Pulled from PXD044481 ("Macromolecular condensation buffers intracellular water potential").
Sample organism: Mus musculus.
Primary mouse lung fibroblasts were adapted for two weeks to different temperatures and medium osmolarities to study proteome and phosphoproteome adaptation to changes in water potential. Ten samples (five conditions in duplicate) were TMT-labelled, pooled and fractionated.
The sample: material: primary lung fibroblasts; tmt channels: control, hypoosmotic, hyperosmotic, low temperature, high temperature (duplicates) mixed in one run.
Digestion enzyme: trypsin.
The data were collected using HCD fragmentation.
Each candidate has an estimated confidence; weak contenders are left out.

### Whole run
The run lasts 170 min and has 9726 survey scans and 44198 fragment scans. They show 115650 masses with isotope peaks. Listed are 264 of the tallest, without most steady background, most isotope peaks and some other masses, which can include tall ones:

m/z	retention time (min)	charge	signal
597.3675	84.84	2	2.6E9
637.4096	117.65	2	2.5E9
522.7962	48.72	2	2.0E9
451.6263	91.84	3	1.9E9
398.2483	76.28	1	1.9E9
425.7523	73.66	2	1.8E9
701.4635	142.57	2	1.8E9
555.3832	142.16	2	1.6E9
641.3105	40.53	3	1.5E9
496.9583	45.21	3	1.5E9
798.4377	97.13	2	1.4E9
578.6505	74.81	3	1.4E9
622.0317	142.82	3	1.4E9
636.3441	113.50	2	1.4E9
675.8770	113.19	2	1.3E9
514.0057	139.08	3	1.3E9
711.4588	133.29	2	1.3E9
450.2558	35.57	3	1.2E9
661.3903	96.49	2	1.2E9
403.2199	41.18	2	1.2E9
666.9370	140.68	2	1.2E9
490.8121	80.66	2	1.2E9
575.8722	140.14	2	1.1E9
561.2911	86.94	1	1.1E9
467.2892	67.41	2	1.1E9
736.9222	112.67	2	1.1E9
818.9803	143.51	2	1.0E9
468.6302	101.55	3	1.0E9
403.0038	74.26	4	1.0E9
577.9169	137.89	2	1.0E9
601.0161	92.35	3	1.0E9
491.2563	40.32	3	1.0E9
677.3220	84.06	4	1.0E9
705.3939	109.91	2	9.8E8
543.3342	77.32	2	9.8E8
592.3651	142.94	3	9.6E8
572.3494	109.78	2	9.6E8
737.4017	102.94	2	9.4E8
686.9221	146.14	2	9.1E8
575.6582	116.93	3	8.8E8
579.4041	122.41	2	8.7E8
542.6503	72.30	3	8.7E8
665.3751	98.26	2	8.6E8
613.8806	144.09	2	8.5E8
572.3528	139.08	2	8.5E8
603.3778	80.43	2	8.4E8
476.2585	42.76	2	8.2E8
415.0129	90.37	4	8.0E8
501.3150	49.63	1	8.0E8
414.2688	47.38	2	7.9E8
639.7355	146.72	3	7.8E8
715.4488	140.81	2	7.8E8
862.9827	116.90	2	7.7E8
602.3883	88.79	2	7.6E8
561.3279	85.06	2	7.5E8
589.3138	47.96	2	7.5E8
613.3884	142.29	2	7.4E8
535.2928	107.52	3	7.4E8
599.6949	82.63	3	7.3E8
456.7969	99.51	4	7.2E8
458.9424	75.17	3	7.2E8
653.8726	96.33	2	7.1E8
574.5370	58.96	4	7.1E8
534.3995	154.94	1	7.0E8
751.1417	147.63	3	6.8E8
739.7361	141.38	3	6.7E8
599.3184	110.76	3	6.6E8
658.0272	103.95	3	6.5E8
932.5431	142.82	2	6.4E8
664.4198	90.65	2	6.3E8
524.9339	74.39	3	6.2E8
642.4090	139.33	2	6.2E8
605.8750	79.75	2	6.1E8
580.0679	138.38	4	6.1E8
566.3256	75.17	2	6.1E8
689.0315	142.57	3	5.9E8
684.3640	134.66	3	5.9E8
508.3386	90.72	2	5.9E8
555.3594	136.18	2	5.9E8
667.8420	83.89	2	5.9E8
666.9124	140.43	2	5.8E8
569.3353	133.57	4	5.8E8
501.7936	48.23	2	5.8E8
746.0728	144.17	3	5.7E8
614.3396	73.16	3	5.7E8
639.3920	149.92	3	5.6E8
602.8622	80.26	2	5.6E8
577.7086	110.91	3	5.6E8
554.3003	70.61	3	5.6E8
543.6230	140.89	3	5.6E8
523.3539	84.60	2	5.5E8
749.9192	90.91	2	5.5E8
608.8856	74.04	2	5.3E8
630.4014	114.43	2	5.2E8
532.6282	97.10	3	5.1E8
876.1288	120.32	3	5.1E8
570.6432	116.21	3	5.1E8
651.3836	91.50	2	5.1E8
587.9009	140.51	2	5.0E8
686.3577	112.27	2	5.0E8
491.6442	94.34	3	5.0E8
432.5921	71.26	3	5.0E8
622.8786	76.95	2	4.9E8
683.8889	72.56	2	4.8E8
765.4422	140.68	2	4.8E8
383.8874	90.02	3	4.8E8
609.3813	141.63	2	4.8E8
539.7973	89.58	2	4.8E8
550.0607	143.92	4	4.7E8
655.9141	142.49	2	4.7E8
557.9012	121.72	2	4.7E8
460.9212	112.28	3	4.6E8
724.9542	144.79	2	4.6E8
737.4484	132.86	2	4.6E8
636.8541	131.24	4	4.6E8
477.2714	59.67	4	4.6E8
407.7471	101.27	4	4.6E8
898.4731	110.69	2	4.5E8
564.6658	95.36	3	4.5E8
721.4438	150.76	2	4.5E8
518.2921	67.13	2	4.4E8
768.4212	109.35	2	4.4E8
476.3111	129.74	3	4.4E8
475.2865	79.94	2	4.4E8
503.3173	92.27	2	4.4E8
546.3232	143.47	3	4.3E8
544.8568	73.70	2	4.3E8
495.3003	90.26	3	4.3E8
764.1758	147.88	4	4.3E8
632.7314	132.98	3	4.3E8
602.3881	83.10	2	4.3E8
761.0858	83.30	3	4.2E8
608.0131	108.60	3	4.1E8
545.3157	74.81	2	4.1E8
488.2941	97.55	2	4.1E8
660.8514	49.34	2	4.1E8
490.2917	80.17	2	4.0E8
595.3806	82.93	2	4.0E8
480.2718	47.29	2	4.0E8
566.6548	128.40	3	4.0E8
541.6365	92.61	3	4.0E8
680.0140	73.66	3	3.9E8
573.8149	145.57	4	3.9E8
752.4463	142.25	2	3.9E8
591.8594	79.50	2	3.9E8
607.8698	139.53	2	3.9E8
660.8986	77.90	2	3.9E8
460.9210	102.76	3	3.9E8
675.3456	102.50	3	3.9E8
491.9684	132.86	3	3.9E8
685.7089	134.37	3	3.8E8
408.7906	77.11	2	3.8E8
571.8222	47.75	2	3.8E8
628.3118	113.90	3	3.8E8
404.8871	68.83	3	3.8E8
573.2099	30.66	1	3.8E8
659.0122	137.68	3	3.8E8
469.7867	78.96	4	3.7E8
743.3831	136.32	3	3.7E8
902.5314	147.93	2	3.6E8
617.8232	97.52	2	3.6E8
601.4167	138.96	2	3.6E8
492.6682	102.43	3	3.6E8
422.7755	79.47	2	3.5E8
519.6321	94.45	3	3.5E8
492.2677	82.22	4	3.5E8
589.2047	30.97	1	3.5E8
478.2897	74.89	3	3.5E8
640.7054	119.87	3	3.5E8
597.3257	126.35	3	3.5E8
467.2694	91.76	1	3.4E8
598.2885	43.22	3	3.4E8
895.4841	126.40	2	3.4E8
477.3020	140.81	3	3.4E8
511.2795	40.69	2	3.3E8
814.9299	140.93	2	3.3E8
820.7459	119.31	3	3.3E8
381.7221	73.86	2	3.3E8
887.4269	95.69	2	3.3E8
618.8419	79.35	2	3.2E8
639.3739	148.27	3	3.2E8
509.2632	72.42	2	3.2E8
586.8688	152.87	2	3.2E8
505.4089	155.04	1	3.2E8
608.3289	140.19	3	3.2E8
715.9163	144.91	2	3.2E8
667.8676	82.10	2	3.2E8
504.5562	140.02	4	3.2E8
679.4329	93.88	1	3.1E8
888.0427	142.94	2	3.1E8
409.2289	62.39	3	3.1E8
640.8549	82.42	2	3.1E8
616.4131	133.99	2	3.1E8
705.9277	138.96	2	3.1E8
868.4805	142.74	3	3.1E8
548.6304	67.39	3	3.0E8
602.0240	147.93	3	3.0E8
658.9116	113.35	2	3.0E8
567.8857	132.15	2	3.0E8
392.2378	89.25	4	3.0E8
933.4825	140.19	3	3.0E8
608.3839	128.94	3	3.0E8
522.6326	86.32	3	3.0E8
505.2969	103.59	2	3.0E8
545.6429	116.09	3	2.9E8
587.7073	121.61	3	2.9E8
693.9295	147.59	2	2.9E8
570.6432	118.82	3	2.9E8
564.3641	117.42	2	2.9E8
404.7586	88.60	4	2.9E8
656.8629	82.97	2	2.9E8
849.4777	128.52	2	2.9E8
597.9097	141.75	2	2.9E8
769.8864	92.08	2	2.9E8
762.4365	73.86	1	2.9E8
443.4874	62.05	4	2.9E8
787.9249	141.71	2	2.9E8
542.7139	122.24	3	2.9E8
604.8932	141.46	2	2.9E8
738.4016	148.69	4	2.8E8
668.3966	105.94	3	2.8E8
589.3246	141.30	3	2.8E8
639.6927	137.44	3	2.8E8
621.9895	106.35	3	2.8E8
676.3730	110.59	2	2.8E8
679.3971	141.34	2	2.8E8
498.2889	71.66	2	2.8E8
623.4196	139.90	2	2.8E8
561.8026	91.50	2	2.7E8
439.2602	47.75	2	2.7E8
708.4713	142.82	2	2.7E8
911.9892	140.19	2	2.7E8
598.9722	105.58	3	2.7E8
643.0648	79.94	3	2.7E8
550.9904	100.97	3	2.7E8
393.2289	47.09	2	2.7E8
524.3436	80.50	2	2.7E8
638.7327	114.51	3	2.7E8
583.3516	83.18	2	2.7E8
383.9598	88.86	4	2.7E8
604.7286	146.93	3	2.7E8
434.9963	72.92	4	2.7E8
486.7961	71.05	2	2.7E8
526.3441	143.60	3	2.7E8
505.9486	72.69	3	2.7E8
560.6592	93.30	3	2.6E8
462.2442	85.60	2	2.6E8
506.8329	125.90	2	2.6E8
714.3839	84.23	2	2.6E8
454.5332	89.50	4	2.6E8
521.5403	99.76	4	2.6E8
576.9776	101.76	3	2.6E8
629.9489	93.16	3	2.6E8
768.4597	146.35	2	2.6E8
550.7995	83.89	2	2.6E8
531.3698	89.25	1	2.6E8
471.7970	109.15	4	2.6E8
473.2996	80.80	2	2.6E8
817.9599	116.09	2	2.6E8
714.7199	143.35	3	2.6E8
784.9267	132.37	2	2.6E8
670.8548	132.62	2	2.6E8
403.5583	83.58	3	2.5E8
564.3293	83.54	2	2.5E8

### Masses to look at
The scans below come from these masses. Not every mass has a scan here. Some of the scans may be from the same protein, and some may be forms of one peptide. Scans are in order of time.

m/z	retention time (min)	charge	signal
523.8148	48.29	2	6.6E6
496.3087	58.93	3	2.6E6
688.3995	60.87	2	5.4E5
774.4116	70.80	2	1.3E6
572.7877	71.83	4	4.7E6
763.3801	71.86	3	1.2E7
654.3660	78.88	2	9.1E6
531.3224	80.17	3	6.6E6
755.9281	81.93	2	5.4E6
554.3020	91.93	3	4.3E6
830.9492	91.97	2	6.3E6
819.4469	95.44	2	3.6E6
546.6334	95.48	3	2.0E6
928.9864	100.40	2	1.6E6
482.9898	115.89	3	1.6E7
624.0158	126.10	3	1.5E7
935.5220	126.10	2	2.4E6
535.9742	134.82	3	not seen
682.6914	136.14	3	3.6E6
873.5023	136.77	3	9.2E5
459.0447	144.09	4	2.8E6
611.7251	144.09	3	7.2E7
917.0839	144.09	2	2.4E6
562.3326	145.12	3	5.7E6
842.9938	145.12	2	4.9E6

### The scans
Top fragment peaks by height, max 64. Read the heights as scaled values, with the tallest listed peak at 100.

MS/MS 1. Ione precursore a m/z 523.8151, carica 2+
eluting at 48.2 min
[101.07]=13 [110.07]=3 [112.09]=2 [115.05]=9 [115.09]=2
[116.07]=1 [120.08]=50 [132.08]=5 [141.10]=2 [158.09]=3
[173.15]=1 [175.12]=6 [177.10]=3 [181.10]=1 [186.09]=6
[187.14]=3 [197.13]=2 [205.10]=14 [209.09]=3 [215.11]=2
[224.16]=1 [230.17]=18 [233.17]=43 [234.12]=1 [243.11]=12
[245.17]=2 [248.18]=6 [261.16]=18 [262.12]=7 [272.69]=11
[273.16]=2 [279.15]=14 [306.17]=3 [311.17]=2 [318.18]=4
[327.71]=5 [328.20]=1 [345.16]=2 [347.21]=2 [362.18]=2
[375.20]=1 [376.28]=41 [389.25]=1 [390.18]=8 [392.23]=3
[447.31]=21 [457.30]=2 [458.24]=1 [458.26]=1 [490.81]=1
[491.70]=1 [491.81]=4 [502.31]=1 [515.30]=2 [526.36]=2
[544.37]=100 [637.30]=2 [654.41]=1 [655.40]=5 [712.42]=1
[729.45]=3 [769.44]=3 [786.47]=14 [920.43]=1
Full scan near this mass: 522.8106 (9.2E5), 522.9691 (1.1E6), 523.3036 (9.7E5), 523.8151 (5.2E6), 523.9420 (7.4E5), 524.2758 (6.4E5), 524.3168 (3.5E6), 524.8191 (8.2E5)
Sequence: IFGGQPAK(tmt) 99%
Ion assignments: {"imm Q": 101.07, "int GG": 115.05, "imm F": 120.08, "int GQ-CO": 158.09, "int FG-CO": 177.10, "int GQ": 186.09, "int FG": 205.10, "intact tag": 230.17, "a2": 233.17, "int GGQ": 243.11, "b2": 261.16, "int FGG": 262.12, "b3": 318.18, "a4": 347.21, "b4": 375.20, "y1": 376.28, "int FGGQ": 390.18, "y2": 447.31, "p-NH3++": 515.30, "y3-H2O": 526.36, "y3": 544.37, "y4-H2O": 654.41, "y4-NH3": 655.40, "y5-NH3": 712.42, "y5": 729.45, "y6-NH3": 769.44, "y6": 786.47}

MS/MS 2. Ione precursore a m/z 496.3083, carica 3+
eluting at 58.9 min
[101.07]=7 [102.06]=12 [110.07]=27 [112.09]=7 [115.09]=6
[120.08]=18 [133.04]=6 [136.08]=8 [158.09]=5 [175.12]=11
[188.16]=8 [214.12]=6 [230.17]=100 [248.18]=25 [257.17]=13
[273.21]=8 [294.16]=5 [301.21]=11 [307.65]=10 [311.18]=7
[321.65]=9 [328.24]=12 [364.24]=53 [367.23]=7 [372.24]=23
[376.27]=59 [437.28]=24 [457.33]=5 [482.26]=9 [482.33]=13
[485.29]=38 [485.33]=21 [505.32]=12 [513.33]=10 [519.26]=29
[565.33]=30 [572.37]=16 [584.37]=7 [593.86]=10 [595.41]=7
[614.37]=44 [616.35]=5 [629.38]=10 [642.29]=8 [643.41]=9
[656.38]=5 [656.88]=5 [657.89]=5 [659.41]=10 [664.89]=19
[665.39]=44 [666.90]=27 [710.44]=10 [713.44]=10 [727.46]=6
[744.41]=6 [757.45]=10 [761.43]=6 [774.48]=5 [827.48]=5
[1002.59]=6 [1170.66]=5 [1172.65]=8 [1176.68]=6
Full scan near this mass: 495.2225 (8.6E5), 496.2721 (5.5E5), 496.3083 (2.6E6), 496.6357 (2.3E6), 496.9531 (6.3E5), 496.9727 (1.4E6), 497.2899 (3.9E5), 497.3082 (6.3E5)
Sequence: (tmt)-AAIEVNAGRK(tmt) 99%
Ion assignments: {"imm E": 102.06, "imm R-NH3": 112.09, "intact tag": 230.17, "a1": 273.21, "b1": 301.21, "b2": 372.24, "y1": 376.27, "y6++": 437.28, "a3": 457.33, "b3": 485.33, "y3-NH3": 572.37, "y9++": 593.86, "b4": 614.37, "y4-NH3": 643.41, "b5": 713.44, "y5-NH3": 757.45, "y5": 774.48, "b6": 827.48, "y7": 1002.59}

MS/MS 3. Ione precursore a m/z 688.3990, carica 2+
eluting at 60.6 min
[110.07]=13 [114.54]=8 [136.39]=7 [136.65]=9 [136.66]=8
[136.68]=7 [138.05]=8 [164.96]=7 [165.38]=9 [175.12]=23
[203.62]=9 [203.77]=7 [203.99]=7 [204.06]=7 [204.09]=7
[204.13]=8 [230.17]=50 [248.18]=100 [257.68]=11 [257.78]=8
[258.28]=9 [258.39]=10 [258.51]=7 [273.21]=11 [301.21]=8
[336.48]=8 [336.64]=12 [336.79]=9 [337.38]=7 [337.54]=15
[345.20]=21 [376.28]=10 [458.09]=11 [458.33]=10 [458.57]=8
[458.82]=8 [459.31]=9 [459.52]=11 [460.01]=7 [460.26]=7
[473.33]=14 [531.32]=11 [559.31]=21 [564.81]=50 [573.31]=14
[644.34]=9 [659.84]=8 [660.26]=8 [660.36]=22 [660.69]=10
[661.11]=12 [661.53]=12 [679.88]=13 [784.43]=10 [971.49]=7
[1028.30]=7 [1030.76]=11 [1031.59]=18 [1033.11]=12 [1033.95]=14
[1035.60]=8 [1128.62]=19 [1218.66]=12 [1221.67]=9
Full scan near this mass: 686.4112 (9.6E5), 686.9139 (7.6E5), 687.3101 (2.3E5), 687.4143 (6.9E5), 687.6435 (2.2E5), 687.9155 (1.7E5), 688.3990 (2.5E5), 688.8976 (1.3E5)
Sequence: unassigned

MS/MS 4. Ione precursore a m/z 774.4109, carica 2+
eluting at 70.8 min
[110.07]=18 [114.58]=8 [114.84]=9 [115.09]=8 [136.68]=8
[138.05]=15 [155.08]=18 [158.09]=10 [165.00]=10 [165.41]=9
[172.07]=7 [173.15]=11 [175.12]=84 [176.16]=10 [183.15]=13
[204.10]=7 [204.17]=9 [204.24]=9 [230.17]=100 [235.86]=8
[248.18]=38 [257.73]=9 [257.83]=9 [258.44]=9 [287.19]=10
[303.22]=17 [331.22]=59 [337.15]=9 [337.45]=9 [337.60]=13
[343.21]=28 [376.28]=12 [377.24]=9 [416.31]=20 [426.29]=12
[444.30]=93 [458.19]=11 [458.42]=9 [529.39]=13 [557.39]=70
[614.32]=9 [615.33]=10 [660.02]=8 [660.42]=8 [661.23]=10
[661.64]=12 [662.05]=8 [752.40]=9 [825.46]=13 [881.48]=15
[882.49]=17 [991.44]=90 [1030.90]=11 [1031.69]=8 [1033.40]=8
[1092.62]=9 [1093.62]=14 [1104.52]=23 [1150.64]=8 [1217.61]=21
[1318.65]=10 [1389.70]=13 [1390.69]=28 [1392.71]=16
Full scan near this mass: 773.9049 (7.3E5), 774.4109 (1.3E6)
Sequence: (tmt)-TLLPSTSGTGNDR 90%
Ion assignments: {"y1-NH3": 158.09, "int GN": 172.07, "y1": 175.12, "intact tag": 230.17, "a1": 303.22, "b1": 331.22, "a2": 416.31, "b2-H2O": 426.29, "b2": 444.30, "a3": 529.39, "b3": 557.39, "y10": 991.44, "y11": 1104.52, "y12": 1217.61}

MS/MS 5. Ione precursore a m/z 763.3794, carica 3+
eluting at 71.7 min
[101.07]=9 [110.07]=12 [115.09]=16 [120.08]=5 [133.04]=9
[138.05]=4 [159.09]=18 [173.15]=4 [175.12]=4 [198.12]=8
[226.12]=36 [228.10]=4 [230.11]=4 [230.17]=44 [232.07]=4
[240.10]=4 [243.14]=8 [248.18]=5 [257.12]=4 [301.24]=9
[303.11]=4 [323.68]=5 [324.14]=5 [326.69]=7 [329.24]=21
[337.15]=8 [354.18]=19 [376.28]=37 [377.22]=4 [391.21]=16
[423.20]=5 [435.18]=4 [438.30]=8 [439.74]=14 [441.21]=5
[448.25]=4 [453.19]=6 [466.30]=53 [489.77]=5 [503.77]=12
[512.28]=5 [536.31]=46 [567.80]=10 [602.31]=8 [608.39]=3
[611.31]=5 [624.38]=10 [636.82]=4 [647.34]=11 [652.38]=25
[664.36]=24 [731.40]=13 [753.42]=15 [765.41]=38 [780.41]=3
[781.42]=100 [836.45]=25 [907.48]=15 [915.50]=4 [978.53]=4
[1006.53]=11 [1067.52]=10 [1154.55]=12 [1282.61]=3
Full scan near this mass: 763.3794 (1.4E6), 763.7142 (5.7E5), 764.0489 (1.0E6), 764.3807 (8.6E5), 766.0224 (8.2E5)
Sequence: (tmt)-VHWEPQQSC(cam)AATQC(cam)K(tmt) 99%
Ion assignments: {"imm Q": 101.07, "imm H": 110.07, "imm C(cam)": 133.04, "imm W": 159.09, "int PQ-CO": 198.12, "int PQ": 226.12, "int TQ": 230.11, "intact tag": 230.17, "int C(cam)A": 232.07, "int QQ": 257.12, "a1": 301.24, "int C(cam)AA": 303.11, "int HW": 324.14, "b3++": 326.69, "b1": 329.24, "int PQQ": 354.18, "y1": 376.28, "b4++": 391.21, "int HWE-H2O": 435.18, "a2": 438.30, "b5++": 439.74, "int PQQS": 441.21, "int HWE": 453.19, "b2": 466.30, "b6++": 503.77, "y2": 536.31, "b7++": 567.80, "b8-H2O++": 602.31, "b8++": 611.31, "a3": 624.38, "y3-NH3": 647.34, "b3": 652.38, "y3": 664.36, "a4": 753.42, "y4": 765.41, "b4": 781.42, "y5": 836.45, "y6": 907.48, "a6": 978.53, "b6": 1006.53, "y7": 1067.52, "y8": 1154.55, "y9": 1282.61}

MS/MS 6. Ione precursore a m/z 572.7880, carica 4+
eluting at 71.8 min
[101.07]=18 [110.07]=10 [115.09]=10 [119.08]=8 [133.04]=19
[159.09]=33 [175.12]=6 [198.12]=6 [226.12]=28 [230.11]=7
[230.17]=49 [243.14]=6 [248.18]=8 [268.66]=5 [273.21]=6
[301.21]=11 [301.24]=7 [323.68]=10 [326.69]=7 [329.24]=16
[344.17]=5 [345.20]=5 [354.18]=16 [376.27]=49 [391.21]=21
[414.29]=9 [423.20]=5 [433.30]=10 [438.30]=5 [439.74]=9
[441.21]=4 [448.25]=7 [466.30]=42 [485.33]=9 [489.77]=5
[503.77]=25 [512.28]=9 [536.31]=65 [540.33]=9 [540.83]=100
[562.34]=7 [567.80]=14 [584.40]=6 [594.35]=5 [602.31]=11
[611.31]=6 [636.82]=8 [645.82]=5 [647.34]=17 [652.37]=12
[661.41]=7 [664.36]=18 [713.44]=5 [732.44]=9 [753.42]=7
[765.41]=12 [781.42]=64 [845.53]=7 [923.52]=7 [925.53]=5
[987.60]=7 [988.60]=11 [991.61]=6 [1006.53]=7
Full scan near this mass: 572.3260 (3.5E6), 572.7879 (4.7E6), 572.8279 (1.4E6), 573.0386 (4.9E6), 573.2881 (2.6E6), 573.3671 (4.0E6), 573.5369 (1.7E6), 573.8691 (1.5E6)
Same neutral mass as scan 5, in a different charge state and at about the same time. Shared peaks include scan 5's b6, b6++, b7++, b8++, y1, y2, y3 and y4.
Sequence: (tmt)-VHWEPQQSC(cam)AATQC(cam)K(tmt) 99%
Ion assignments: {"imm Q": 101.07, "imm H": 110.07, "imm C(cam)": 133.04, "imm W": 159.09, "int PQ-CO": 198.12, "int PQ": 226.12, "int TQ": 230.11, "intact tag": 230.17, "y2++": 268.66, "a1": 301.24, "b3++": 326.69, "b1": 329.24, "int PQQ": 354.18, "y1": 376.27, "b4++": 391.21, "a2": 438.30, "b5++": 439.74, "int PQQS": 441.21, "b2": 466.30, "b6++": 503.77, "y2": 536.31, "b7++": 567.80, "b8-H2O++": 602.31, "b8++": 611.31, "y3-NH3": 647.34, "b3": 652.37, "y3": 664.36, "a4": 753.42, "y4": 765.41, "b4": 781.42, "b6": 1006.53}

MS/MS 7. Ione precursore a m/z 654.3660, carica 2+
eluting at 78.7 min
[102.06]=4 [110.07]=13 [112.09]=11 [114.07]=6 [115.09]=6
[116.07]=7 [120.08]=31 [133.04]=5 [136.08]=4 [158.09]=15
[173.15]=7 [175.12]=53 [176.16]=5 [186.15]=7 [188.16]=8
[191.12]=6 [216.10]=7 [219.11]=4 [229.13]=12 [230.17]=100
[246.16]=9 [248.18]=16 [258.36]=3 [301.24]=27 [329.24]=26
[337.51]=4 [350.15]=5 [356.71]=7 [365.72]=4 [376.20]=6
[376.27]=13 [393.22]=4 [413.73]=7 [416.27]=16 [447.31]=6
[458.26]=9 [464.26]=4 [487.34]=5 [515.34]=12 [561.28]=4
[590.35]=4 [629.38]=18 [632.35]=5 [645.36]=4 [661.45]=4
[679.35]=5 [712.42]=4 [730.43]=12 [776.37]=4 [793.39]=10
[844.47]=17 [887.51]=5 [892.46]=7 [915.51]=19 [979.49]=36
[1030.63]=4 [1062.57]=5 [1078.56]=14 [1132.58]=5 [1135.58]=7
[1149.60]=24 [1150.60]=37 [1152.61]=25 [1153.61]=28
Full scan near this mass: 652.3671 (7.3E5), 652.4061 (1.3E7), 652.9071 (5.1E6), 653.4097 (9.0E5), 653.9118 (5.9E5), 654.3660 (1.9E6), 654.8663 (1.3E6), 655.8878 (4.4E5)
Sequence: (tmt)-VSVNTNAFAR 99%
Ion assignments: {"imm R-NH3": 112.09, "imm F": 120.08, "y1-NH3": 158.09, "y1": 175.12, "int AF-CO": 191.12, "int NT": 216.10, "int AF": 219.11, "y2-NH3": 229.13, "intact tag": 230.17, "y2": 246.16, "a1": 301.24, "b1": 329.24, "y3-NH3": 376.20, "y3": 393.22, "b2": 416.27, "y4": 464.26, "a3": 487.34, "b3": 515.34, "y5-NH3": 561.28, "b4": 629.38, "p-H2O++": 645.36, "y6": 679.35, "b5-H2O": 712.42, "b5": 730.43, "y7-NH3": 776.37, "y7": 793.39, "b6": 844.47, "a7": 887.51, "y8": 892.46, "b7": 915.51, "y9": 979.49, "b8": 1062.57}

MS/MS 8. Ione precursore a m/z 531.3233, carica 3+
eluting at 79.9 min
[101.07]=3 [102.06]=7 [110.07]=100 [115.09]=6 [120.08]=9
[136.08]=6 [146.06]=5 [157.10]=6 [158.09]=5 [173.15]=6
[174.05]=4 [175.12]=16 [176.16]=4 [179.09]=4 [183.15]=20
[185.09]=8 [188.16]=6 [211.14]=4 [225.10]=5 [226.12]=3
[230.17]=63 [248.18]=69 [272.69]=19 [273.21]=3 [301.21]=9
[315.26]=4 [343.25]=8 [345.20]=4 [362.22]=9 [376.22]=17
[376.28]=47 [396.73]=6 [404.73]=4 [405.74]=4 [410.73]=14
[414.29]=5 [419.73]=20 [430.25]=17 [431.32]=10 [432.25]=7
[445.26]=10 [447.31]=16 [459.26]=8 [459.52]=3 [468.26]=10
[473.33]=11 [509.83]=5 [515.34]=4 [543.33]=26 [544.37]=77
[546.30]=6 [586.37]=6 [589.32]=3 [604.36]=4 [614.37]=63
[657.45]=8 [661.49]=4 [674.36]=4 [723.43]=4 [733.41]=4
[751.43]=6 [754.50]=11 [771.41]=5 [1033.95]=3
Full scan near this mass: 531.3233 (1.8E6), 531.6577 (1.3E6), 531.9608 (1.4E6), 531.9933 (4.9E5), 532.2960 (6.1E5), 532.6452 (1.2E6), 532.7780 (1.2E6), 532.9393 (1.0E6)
Sequence: (tmt)-AELAHSPLPAK(tmt) 99%
Ion assignments: {"imm E": 102.06, "imm H": 110.07, "int SP-CO": 157.10, "int PL-CO": 183.15, "int SP": 185.09, "int PL": 211.14, "int HS": 225.10, "intact tag": 230.17, "y3++": 272.69, "a1": 273.21, "b1": 301.21, "b5++": 376.22, "y1": 376.28, "b6-H2O++": 410.73, "b6++": 419.73, "b2": 430.25, "y2": 447.31, "b7-H2O++": 459.26, "b7++": 468.26, "a3": 515.34, "b3": 543.33, "y3": 544.37, "a4": 586.37, "b4": 614.37, "y4": 657.45, "a5": 723.43, "b5": 751.43, "y5": 754.50}

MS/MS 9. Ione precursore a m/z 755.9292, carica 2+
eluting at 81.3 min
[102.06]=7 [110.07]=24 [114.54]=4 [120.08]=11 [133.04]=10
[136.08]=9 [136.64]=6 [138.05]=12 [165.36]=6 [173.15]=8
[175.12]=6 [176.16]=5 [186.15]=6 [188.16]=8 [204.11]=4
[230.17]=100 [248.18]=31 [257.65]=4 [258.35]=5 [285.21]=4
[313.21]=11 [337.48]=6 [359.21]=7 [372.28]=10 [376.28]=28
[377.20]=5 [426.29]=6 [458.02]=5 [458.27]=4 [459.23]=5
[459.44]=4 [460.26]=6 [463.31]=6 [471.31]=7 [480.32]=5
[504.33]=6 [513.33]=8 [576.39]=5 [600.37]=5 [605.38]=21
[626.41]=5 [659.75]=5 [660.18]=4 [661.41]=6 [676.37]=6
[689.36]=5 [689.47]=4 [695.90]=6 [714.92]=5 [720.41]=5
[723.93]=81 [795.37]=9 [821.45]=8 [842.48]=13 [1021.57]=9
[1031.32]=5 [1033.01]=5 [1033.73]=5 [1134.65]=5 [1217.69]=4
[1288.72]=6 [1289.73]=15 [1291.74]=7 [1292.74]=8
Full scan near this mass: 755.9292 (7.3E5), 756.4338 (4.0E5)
Sequence: (tmt)-M(ox)ISLTDTQK(tmt) 90%
Ion assignments: {"intact tag": 230.17, "y1": 376.28, "b1": 377.20, "b2-CH4SO": 426.29, "y2": 504.33, "b3-CH4SO": 513.33, "y3": 605.38, "b4-CH4SO": 626.41, "y4": 720.41, "p-CH4SO++": 723.93, "y5": 821.45, "b6-CH4SO": 842.48, "y7": 1021.57, "y8": 1134.65}

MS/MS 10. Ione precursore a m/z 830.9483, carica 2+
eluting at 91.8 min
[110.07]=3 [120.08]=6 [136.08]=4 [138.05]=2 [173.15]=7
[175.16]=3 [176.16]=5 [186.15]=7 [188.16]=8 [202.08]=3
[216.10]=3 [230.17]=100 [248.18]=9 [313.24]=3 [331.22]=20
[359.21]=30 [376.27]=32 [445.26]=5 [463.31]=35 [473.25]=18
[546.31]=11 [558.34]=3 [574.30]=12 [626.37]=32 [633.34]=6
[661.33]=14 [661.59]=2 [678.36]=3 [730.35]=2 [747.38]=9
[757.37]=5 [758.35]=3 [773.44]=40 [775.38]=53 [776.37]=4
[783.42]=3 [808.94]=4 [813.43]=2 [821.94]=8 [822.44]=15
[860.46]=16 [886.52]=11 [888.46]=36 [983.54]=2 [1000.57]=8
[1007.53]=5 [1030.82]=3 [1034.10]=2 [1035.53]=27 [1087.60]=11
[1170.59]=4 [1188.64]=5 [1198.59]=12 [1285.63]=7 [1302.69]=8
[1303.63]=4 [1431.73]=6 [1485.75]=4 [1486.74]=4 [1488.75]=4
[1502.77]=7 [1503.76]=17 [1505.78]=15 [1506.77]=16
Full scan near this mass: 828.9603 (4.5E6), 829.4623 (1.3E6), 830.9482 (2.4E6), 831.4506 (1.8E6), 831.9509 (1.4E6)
Sequence: (tmt)-ENTSNIFYSK(tmt) 99%
Ion assignments: {"imm F": 120.08, "imm Y": 136.08, "int SN": 202.08, "int NT": 216.10, "intact tag": 230.17, "a1": 331.22, "b1": 359.21, "y1": 376.27, "a2": 445.26, "y2": 463.31, "b2": 473.25, "a3": 546.31, "b3": 574.30, "y3": 626.37, "a4": 633.34, "b4": 661.33, "a5": 747.38, "b5-H2O": 757.37, "b5-NH3": 758.35, "y4": 773.44, "b5": 775.38, "p-H2O++": 821.94, "p-NH3++": 822.44, "a6": 860.46, "y5": 886.52, "b6": 888.46, "y6-NH3": 983.54, "y6": 1000.57, "a7": 1007.53, "b7": 1035.53, "y7": 1087.60, "a8": 1170.59, "y8": 1188.64, "b8": 1198.59, "b9": 1285.63, "y9": 1302.69}

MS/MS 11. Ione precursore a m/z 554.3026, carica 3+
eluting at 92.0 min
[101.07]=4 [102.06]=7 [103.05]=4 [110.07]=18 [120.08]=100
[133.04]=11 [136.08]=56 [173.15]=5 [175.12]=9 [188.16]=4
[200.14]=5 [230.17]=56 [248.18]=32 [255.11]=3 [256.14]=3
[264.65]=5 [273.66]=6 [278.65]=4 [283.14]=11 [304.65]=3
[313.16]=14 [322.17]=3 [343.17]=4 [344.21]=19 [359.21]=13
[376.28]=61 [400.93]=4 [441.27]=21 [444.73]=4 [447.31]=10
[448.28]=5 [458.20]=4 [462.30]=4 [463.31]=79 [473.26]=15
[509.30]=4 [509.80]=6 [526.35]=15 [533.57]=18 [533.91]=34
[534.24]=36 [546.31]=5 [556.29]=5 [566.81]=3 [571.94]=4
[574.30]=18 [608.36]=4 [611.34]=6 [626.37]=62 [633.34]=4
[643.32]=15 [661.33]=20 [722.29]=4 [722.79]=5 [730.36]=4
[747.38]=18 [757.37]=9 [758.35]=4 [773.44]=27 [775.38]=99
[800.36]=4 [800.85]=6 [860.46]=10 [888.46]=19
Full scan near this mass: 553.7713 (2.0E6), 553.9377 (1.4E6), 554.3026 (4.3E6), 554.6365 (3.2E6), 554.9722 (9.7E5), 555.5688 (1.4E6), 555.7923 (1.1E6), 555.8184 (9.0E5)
Same neutral mass as scan 10, in a different charge state and at about the same time. Shared peaks include scan 10's b3, b4, b5, b6, y1, y2, y3 and y4.
Sequence: (tmt)-ENTSNIFYSK(tmt) 99%
Ion assignments: {"imm E": 102.06, "imm F": 120.08, "imm Y": 136.08, "intact tag": 230.17, "b1": 359.21, "y1": 376.28, "y2": 463.31, "b2": 473.26, "a3": 546.31, "b3-H2O": 556.29, "b3": 574.30, "y3-H2O": 608.36, "y3": 626.37, "a4": 633.34, "b4-H2O": 643.32, "b4": 661.33, "a5": 747.38, "b5-H2O": 757.37, "b5-NH3": 758.35, "y4": 773.44, "b5": 775.38, "a6": 860.46, "b6": 888.46}

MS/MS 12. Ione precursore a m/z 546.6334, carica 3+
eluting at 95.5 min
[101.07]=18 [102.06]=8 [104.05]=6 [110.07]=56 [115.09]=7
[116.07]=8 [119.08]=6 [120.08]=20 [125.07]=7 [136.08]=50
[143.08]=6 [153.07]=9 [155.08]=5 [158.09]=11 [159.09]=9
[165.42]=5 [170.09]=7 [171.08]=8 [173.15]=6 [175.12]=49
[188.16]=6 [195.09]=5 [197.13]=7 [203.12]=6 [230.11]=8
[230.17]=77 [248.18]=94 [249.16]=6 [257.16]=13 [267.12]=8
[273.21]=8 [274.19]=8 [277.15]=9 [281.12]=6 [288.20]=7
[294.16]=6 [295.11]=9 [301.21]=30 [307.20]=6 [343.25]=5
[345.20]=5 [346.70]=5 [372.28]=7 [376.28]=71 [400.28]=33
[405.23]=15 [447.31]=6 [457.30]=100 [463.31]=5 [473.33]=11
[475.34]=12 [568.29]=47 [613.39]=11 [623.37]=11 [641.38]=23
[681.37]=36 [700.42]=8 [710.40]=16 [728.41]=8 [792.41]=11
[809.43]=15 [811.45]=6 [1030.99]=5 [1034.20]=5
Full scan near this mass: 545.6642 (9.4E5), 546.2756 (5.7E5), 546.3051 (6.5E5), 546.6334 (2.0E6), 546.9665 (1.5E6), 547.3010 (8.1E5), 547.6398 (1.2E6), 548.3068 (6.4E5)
Sequence: (tmt)-AVGPSSTQLYMVR 99%
Ion assignments: {"imm Q": 101.07, "imm M": 104.05, "imm Y": 136.08, "int GP": 155.08, "y1-NH3": 158.09, "y1": 175.12, "int TQ": 230.11, "intact tag": 230.17, "int LY-CO": 249.16, "y2-NH3": 257.16, "int YM-CO": 267.12, "a1": 273.21, "y2": 274.19, "int LY": 277.15, "int YM": 295.11, "b1": 301.21, "a2": 372.28, "b2": 400.28, "y3": 405.23, "b3": 457.30, "y4": 568.29, "a5": 613.39, "b5-H2O": 623.37, "b5": 641.38, "y5": 681.37, "a6": 700.42, "b6-H2O": 710.40, "b6": 728.41, "y6-NH3": 792.41, "y6": 809.43, "b7-H2O": 811.45}

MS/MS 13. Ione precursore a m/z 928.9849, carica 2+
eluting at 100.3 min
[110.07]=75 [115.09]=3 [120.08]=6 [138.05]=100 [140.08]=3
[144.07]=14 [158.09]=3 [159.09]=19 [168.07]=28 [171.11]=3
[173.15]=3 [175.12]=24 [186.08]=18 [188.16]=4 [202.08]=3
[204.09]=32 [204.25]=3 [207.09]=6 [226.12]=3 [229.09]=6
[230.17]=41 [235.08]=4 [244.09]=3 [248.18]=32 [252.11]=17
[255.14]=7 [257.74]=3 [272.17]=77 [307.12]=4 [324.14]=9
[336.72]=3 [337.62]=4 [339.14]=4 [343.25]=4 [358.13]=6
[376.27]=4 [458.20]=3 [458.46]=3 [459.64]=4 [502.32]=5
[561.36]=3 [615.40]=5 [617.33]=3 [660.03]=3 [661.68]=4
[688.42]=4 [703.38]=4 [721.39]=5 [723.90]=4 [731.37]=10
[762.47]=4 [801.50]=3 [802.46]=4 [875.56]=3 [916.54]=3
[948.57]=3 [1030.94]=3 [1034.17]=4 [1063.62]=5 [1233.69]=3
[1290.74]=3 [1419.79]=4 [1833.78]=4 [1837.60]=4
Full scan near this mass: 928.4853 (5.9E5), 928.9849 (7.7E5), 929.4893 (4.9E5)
Sequence: none found

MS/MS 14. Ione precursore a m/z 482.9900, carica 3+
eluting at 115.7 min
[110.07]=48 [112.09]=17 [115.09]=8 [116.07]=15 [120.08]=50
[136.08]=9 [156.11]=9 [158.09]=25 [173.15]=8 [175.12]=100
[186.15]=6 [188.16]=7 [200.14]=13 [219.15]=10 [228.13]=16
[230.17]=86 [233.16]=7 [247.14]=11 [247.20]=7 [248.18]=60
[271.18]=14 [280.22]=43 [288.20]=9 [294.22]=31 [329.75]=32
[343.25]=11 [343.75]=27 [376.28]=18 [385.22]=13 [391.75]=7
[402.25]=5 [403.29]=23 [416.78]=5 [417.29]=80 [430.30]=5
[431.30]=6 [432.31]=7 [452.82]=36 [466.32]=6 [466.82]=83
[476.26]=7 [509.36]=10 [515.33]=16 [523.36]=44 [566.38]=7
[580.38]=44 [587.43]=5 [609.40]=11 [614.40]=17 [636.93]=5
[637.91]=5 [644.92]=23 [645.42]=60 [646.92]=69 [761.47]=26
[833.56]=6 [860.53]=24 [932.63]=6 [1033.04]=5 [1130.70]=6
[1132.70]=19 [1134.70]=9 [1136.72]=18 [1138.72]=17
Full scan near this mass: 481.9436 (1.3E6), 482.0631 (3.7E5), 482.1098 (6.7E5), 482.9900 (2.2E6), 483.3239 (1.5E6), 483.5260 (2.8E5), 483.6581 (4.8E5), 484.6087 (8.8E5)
Sequence: (tmt)-K(tmt)VFVINLR 99%
Ion assignments: {"imm R-NH3": 112.09, "imm F": 120.08, "y1-NH3": 158.09, "y1": 175.12, "int IN-CO": 200.14, "int VF-CO": 219.15, "int IN": 228.13, "intact tag": 230.17, "int VF": 247.14, "y2-NH3": 271.18, "y2": 288.20, "b1++": 294.22, "b2++": 343.75, "y3-NH3": 385.22, "y3": 402.25, "b3++": 417.29, "b4++": 466.82, "y4": 515.33, "b5++": 523.36, "b6++": 580.38, "b1": 587.43, "y5": 614.40, "b7++": 636.93, "y6": 761.47, "b3": 833.56, "y7": 860.53, "b4": 932.63}

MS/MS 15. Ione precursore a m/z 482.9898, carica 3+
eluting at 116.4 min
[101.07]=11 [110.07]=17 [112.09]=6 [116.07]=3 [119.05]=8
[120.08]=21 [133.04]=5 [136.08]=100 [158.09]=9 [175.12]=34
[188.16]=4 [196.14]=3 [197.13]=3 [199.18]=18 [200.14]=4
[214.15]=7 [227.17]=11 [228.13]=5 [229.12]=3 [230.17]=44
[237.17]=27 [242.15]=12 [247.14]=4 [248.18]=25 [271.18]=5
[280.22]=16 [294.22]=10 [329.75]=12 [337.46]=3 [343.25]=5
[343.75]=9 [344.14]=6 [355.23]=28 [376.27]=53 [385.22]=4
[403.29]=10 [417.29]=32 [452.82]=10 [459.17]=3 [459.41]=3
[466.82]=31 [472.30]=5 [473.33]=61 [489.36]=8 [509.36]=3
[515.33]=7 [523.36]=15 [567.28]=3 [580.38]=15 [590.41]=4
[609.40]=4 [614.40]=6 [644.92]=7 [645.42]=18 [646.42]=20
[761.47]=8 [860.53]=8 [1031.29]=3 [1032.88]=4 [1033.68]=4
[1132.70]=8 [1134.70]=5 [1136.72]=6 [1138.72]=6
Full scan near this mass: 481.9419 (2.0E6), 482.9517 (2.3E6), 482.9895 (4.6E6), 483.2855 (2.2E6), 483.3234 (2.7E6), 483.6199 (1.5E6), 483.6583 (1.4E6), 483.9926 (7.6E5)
Same precursor as scan 14. Shared peaks include scan 14's b4++, b5++, b6++, y1, y4, y5, y6 and y7.
Sequence: (tmt)-K(tmt)VFVINLR 99%
Ion assignments: {"imm R-NH3": 112.09, "imm F": 120.08, "y1-NH3": 158.09, "y1": 175.12, "intact tag": 230.17, "y2-NH3": 271.18, "b1++": 294.22, "b2++": 343.75, "y3-NH3": 385.22, "b3++": 417.29, "b4++": 466.82, "y4": 515.33, "b5++": 523.36, "b6++": 580.38, "y5": 614.40, "y6": 761.47, "y7": 860.53}

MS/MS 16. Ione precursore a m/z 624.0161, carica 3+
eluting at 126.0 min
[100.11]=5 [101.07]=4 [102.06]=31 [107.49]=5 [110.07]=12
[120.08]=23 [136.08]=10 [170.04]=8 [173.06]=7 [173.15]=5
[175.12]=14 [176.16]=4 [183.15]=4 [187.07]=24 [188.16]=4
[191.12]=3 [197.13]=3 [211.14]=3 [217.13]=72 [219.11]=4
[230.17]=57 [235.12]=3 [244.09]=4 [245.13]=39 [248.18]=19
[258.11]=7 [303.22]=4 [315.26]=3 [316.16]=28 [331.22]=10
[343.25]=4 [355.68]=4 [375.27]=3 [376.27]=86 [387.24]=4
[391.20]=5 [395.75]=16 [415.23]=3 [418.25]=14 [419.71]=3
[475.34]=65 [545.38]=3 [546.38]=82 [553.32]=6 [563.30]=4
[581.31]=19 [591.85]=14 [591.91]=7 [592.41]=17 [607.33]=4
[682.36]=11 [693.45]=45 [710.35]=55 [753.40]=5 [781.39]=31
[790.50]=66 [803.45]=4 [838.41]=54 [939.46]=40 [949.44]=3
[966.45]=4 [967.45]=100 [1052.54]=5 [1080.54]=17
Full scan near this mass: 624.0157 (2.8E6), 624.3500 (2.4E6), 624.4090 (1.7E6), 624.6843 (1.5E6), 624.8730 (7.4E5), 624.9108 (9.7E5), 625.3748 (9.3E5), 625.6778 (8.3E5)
Sequence: (tmt)-TSYEAGELPFAVK(tmt) 99%
Ion assignments: {"imm E": 102.06, "imm F": 120.08, "imm Y": 136.08, "int LP-CO": 183.15, "int GE": 187.07, "int FA-CO": 191.12, "int LP": 211.14, "int PF-CO": 217.13, "int FA": 219.11, "intact tag": 230.17, "int PF": 245.13, "int EAG": 258.11, "a1": 303.22, "int PFA": 316.16, "b1": 331.22, "y1": 376.27, "y5-NH3++": 387.24, "y5++": 395.75, "int PFAV": 415.23, "b2": 418.25, "y2": 475.34, "y3": 546.38, "a3": 553.32, "b3-H2O": 563.30, "b3": 581.31, "a4": 682.36, "y4": 693.45, "b4": 710.35, "a5": 753.40, "b5": 781.39, "y5": 790.50, "b6": 838.41, "a7": 939.46, "b7-H2O": 949.44, "b7": 967.45, "a8": 1052.54, "b8": 1080.54}

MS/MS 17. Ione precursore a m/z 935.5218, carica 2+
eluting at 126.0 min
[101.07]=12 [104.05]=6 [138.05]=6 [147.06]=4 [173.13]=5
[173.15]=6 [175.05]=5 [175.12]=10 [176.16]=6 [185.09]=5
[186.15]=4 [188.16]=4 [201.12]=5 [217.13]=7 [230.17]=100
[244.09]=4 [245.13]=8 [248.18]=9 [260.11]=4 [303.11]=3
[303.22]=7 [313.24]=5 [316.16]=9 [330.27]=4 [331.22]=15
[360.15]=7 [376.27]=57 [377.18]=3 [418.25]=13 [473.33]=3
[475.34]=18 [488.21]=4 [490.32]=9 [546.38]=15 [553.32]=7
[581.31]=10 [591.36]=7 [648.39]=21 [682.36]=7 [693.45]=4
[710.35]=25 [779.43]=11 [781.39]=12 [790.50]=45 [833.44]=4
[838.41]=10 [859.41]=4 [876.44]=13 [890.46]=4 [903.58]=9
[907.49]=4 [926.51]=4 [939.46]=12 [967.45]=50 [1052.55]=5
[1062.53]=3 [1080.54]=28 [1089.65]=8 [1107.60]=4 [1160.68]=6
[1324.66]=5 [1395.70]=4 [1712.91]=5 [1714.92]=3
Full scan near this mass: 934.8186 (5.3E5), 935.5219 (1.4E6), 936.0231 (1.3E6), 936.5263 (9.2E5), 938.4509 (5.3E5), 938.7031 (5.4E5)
The same neutral mass as scan 16, in a different charge state and at about the same time. Shared peaks include scan 16's b6, b7, b8, y1, y2, y3, y4 and y5.
Sequence: (tmt)-TSYEAGELPFAVK(tmt) 99%
Ion assignments: {"int PF-CO": 217.13, "intact tag": 230.17, "int PF": 245.13, "a1": 303.22, "int PFA": 316.16, "b1": 331.22, "y1": 376.27, "b2": 418.25, "y2": 475.34, "y3": 546.38, "a3": 553.32, "b3": 581.31, "a4": 682.36, "y4": 693.45, "b4": 710.35, "b5": 781.39, "y5": 790.50, "b6": 838.41, "y6": 903.58, "p-H2O++": 926.51, "a7": 939.46, "b7": 967.45, "a8": 1052.55, "b8-H2O": 1062.53, "b8": 1080.54, "y8": 1089.65, "y9": 1160.68, "b10": 1324.66, "b11": 1395.70}

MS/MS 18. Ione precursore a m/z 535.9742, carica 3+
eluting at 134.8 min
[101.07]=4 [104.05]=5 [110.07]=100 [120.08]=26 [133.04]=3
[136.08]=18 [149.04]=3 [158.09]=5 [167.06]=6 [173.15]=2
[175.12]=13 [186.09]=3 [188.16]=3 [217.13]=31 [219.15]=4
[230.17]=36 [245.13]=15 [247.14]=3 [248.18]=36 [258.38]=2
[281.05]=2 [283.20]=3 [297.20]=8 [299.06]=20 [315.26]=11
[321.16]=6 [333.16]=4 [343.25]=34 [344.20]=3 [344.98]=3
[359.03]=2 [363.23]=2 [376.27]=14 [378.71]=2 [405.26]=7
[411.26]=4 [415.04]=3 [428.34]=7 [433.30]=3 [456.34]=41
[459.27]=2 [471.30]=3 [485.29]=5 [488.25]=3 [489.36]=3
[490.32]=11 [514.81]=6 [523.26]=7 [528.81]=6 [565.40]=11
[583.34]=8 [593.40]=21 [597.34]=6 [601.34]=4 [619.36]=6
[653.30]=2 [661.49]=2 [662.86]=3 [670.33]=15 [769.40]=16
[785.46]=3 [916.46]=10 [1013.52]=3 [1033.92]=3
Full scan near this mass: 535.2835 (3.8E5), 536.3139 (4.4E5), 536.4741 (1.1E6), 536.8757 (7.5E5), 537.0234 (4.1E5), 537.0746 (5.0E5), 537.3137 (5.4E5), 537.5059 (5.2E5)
Sequence: (tmt)-LLHPFVFGQYR 99%
Ion assignments: {"imm Q": 101.07, "imm H": 110.07, "imm F": 120.08, "imm Y": 136.08, "y1-NH3": 158.09, "y1": 175.12, "int GQ": 186.09, "int PF-CO": 217.13, "int FV-CO": 219.15, "intact tag": 230.17, "int PF": 245.13, "int FV": 247.14, "b3++": 297.20, "a1": 315.26, "y2-NH3": 321.16, "int FGQ": 333.16, "b1": 343.25, "int PFV": 344.20, "a2": 428.34, "b2": 456.34, "y4": 523.26, "a3": 565.40, "b3": 593.40, "y5-NH3": 653.30, "y5": 670.33, "y6": 769.40, "y7": 916.46, "y8": 1013.52}

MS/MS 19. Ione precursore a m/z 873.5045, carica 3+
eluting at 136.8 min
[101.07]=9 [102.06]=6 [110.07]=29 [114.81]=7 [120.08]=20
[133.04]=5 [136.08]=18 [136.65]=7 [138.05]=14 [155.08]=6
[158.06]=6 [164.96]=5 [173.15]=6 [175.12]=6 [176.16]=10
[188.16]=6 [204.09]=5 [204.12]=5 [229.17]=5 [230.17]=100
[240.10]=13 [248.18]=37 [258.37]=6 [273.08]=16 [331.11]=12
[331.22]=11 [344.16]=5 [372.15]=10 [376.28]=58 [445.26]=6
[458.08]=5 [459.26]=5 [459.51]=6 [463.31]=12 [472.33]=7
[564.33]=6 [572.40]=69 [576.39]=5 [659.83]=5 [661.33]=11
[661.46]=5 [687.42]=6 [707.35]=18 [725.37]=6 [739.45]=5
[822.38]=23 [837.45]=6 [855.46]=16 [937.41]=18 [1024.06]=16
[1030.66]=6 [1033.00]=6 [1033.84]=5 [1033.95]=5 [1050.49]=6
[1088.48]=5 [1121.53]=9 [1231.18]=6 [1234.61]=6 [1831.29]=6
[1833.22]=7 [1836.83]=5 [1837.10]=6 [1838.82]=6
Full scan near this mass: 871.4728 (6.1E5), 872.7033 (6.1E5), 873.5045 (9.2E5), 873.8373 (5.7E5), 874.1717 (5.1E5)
Sequence: (tmt)-TNFDN(deam)DIALVQLK(tmt)DPVK(tmt) 99%
Ion assignments: {"imm Q": 101.07, "imm F": 120.08, "intact tag": 230.17, "b1": 331.22, "y1": 376.28, "b2": 445.26, "a3": 564.33, "y3": 572.40, "y4": 687.42, "b4": 707.35, "b5": 822.38, "b6": 937.41, "b14++": 1024.06, "b7": 1050.49, "b8": 1121.53, "b9": 1234.61}

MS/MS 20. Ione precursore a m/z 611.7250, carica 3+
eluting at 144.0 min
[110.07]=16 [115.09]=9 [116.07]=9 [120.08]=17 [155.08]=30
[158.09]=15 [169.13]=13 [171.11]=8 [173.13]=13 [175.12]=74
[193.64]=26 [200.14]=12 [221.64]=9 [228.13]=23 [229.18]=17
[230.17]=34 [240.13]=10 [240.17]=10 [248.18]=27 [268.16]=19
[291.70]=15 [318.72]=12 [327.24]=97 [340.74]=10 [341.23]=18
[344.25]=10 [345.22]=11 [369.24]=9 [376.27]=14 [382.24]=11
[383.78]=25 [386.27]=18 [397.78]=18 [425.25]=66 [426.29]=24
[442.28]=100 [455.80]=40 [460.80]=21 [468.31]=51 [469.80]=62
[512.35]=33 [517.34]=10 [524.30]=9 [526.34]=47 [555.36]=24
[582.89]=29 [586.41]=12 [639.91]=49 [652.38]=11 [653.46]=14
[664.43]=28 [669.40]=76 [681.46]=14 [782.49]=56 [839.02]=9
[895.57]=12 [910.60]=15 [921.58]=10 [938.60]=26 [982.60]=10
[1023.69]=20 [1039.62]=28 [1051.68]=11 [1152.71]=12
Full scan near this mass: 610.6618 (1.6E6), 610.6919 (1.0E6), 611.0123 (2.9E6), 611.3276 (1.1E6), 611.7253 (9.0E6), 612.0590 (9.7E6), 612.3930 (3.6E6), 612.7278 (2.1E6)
Sequence: (tmt)-RVPVLGSLLNLPGIR 99%
Ion assignments: {"int PG": 155.08, "y1-NH3": 158.09, "int LG": 171.11, "y1": 175.12, "b1++": 193.64, "int LN-CO": 200.14, "y4++": 221.64, "int LN": 228.13, "intact tag": 230.17, "int LPG": 268.16, "b3++": 291.70, "b4++": 341.23, "y3": 345.22, "b1": 386.27, "b5++": 397.78, "y4-NH3": 425.25, "b6++": 426.29, "y4": 442.28, "b7-H2O++": 460.80, "b2-NH3": 468.31, "b7++": 469.80, "b8-H2O++": 517.34, "b8++": 526.34, "y5": 555.36, "b9++": 582.89, "b10++": 639.91, "y6-NH3": 652.38, "a4": 653.46, "b4-NH3": 664.43, "y6": 669.40, "b4": 681.46, "y7": 782.49, "y8": 895.57, "a7": 910.60, "b7-NH3": 921.58, "b7": 938.60, "y9": 982.60, "a8": 1023.69, "y10": 1039.62, "b8": 1051.68, "y11": 1152.71}

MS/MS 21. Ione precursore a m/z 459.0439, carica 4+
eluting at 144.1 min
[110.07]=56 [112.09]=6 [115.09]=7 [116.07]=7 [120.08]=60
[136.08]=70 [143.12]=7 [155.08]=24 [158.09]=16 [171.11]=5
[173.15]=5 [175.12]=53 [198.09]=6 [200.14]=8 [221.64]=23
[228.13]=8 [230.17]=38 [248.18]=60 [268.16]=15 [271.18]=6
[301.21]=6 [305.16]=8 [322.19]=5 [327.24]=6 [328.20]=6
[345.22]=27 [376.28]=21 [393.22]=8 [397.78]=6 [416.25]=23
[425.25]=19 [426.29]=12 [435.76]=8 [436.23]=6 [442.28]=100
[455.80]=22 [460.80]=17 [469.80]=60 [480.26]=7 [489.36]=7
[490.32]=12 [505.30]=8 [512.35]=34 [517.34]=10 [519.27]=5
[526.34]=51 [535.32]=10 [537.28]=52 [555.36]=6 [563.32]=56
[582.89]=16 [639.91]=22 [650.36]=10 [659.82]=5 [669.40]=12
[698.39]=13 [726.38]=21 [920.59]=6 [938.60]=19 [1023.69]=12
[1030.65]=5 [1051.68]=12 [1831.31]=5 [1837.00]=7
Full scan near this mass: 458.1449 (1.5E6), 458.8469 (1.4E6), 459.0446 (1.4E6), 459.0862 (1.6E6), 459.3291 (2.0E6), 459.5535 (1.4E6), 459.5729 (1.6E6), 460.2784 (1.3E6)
Same neutral mass as scan 20, at another charge and at about the same time. Shared peaks include scan 20's b9++, b10++, y1, y3, y4, y4++, y5 and y6.
Sequence: (tmt)-RVPVLGSLLNLPGIR 99%
Ion assignments: {"imm R-NH3": 112.09, "y1-NH3": 158.09, "y1": 175.12, "y4++": 221.64, "intact tag": 230.17, "int LPG": 268.16, "y2-NH3": 271.18, "y3-NH3": 328.20, "y3": 345.22, "b5++": 397.78, "y4-NH3": 425.25, "b6++": 426.29, "y4": 442.28, "b7-H2O++": 460.80, "b7++": 469.80, "b8-H2O++": 517.34, "b8++": 526.34, "y5": 555.36, "b9++": 582.89, "b10++": 639.91, "y6": 669.40, "b7-H2O": 920.59, "b7": 938.60, "a8": 1023.69, "b8": 1051.68}

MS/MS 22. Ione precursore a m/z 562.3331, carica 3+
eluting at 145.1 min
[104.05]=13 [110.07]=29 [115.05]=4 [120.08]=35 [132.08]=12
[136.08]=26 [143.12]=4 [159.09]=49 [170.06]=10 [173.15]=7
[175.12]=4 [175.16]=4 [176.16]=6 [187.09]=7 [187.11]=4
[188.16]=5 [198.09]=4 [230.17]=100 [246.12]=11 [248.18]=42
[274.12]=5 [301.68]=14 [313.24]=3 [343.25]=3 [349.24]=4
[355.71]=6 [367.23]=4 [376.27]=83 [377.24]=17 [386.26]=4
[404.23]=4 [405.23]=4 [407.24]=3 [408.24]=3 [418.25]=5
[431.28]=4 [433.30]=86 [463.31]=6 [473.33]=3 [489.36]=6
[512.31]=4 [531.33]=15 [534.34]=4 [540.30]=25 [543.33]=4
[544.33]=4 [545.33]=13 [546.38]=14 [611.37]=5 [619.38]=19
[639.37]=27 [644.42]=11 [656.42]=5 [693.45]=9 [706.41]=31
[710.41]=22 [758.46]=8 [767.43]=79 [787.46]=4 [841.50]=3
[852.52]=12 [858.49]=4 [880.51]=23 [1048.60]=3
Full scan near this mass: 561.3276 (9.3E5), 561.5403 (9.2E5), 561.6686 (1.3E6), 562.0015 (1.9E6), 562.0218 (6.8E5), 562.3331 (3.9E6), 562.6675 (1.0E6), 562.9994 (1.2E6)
Sequence: (tmt)-FYVAGLVSWGK(tmt) 99%
Ion assignments: {"imm F": 120.08, "imm Y": 136.08, "imm W": 159.09, "int VS": 187.11, "intact tag": 230.17, "int SW-CO": 246.12, "int SW": 274.12, "y3-NH3++": 301.68, "a1": 349.24, "y1": 376.27, "b1": 377.24, "y2": 433.30, "a2": 512.31, "b2": 540.30, "a3": 611.37, "y3": 619.38, "b3": 639.37, "y4": 706.41, "b4": 710.41, "b5": 767.43, "a6": 852.52, "b6": 880.51, "b8-H2O": 1048.60}

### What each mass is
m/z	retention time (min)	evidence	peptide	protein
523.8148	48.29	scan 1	IFGGQPAK(tmt)	C1s1 (or a close relative)
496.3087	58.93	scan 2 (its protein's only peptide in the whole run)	(tmt)-AAIEVNAGRK(tmt)	Afap1 (rests on one peptide)
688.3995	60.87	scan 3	unlabelled	-
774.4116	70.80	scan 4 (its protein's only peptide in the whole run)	(tmt)-TLLPSTSGTGNDR	Tm7sf3 (rests on one peptide)
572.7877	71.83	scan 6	(tmt)-VHWEPQQSC(cam)AATQC(cam)K(tmt)	Bmper
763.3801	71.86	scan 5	(tmt)-VHWEPQQSC(cam)AATQC(cam)K(tmt)	Bmper
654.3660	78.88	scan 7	(tmt)-VSVNTNAFAR	Mxra8
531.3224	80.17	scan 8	(tmt)-AELAHSPLPAK(tmt)	Mxra8
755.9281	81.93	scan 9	(tmt)-M(ox)ISLTDTQK(tmt)	Golt1b
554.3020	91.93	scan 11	(tmt)-ENTSNIFYSK(tmt)	Golga5
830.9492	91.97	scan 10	(tmt)-ENTSNIFYSK(tmt)	Golga5
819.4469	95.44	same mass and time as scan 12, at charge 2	(tmt)-AVGPSSTQLYMVR	Cyfip1 (or a close relative)
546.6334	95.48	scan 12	(tmt)-AVGPSSTQLYMVR	Cyfip1 (or a close relative)
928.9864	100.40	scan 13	unlabelled	-
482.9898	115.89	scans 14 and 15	(tmt)-K(tmt)VFVINLR	C1s1
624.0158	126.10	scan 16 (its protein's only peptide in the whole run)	(tmt)-TSYEAGELPFAVK(tmt)	Ston1 (rests on one peptide)
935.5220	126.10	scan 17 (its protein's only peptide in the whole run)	(tmt)-TSYEAGELPFAVK(tmt)	Ston1 (rests on one peptide)
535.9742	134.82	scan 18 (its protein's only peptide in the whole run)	(tmt)-LLHPFVFGQYR	Dennd10 (rests on one peptide)
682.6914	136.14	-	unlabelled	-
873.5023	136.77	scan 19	(tmt)-TNFDN(deam)DIALVQLK(tmt)DPVK(tmt)	C1s1 (or a close relative)
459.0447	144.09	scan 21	(tmt)-RVPVLGSLLNLPGIR	Golt1b
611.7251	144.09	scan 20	(tmt)-RVPVLGSLLNLPGIR	Golt1b
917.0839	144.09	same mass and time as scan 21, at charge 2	(tmt)-RVPVLGSLLNLPGIR	Golt1b
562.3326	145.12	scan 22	(tmt)-FYVAGLVSWGK(tmt)	C1s1 (or a close relative)
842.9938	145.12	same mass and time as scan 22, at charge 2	(tmt)-FYVAGLVSWGK(tmt)	C1s1 (or a close relative)

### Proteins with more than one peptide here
- Scans 1, 14, 15, 19 and 22: 4 peptides of Complement C1s-1 subcomponent (C1s1, Q8CG14). These scans cover residues 438-445, 524-540, 576-583 and 647-657 of its 688 residues. 3 of the peptides could also come from a close relative.
- Scans 7 and 8: 2 peptides of Matrix remodeling-associated protein 8 (Mxra8, Q9DBV4). These scans cover residues 242-251 and 418-428 of its 442 residues.
- Scans 9, 20 and 21: 2 peptides of Vesicle transport protein GOT1B (Golt1b, Q9CR60). These scans cover residues 1-9 and 111-125 of its 138 residues.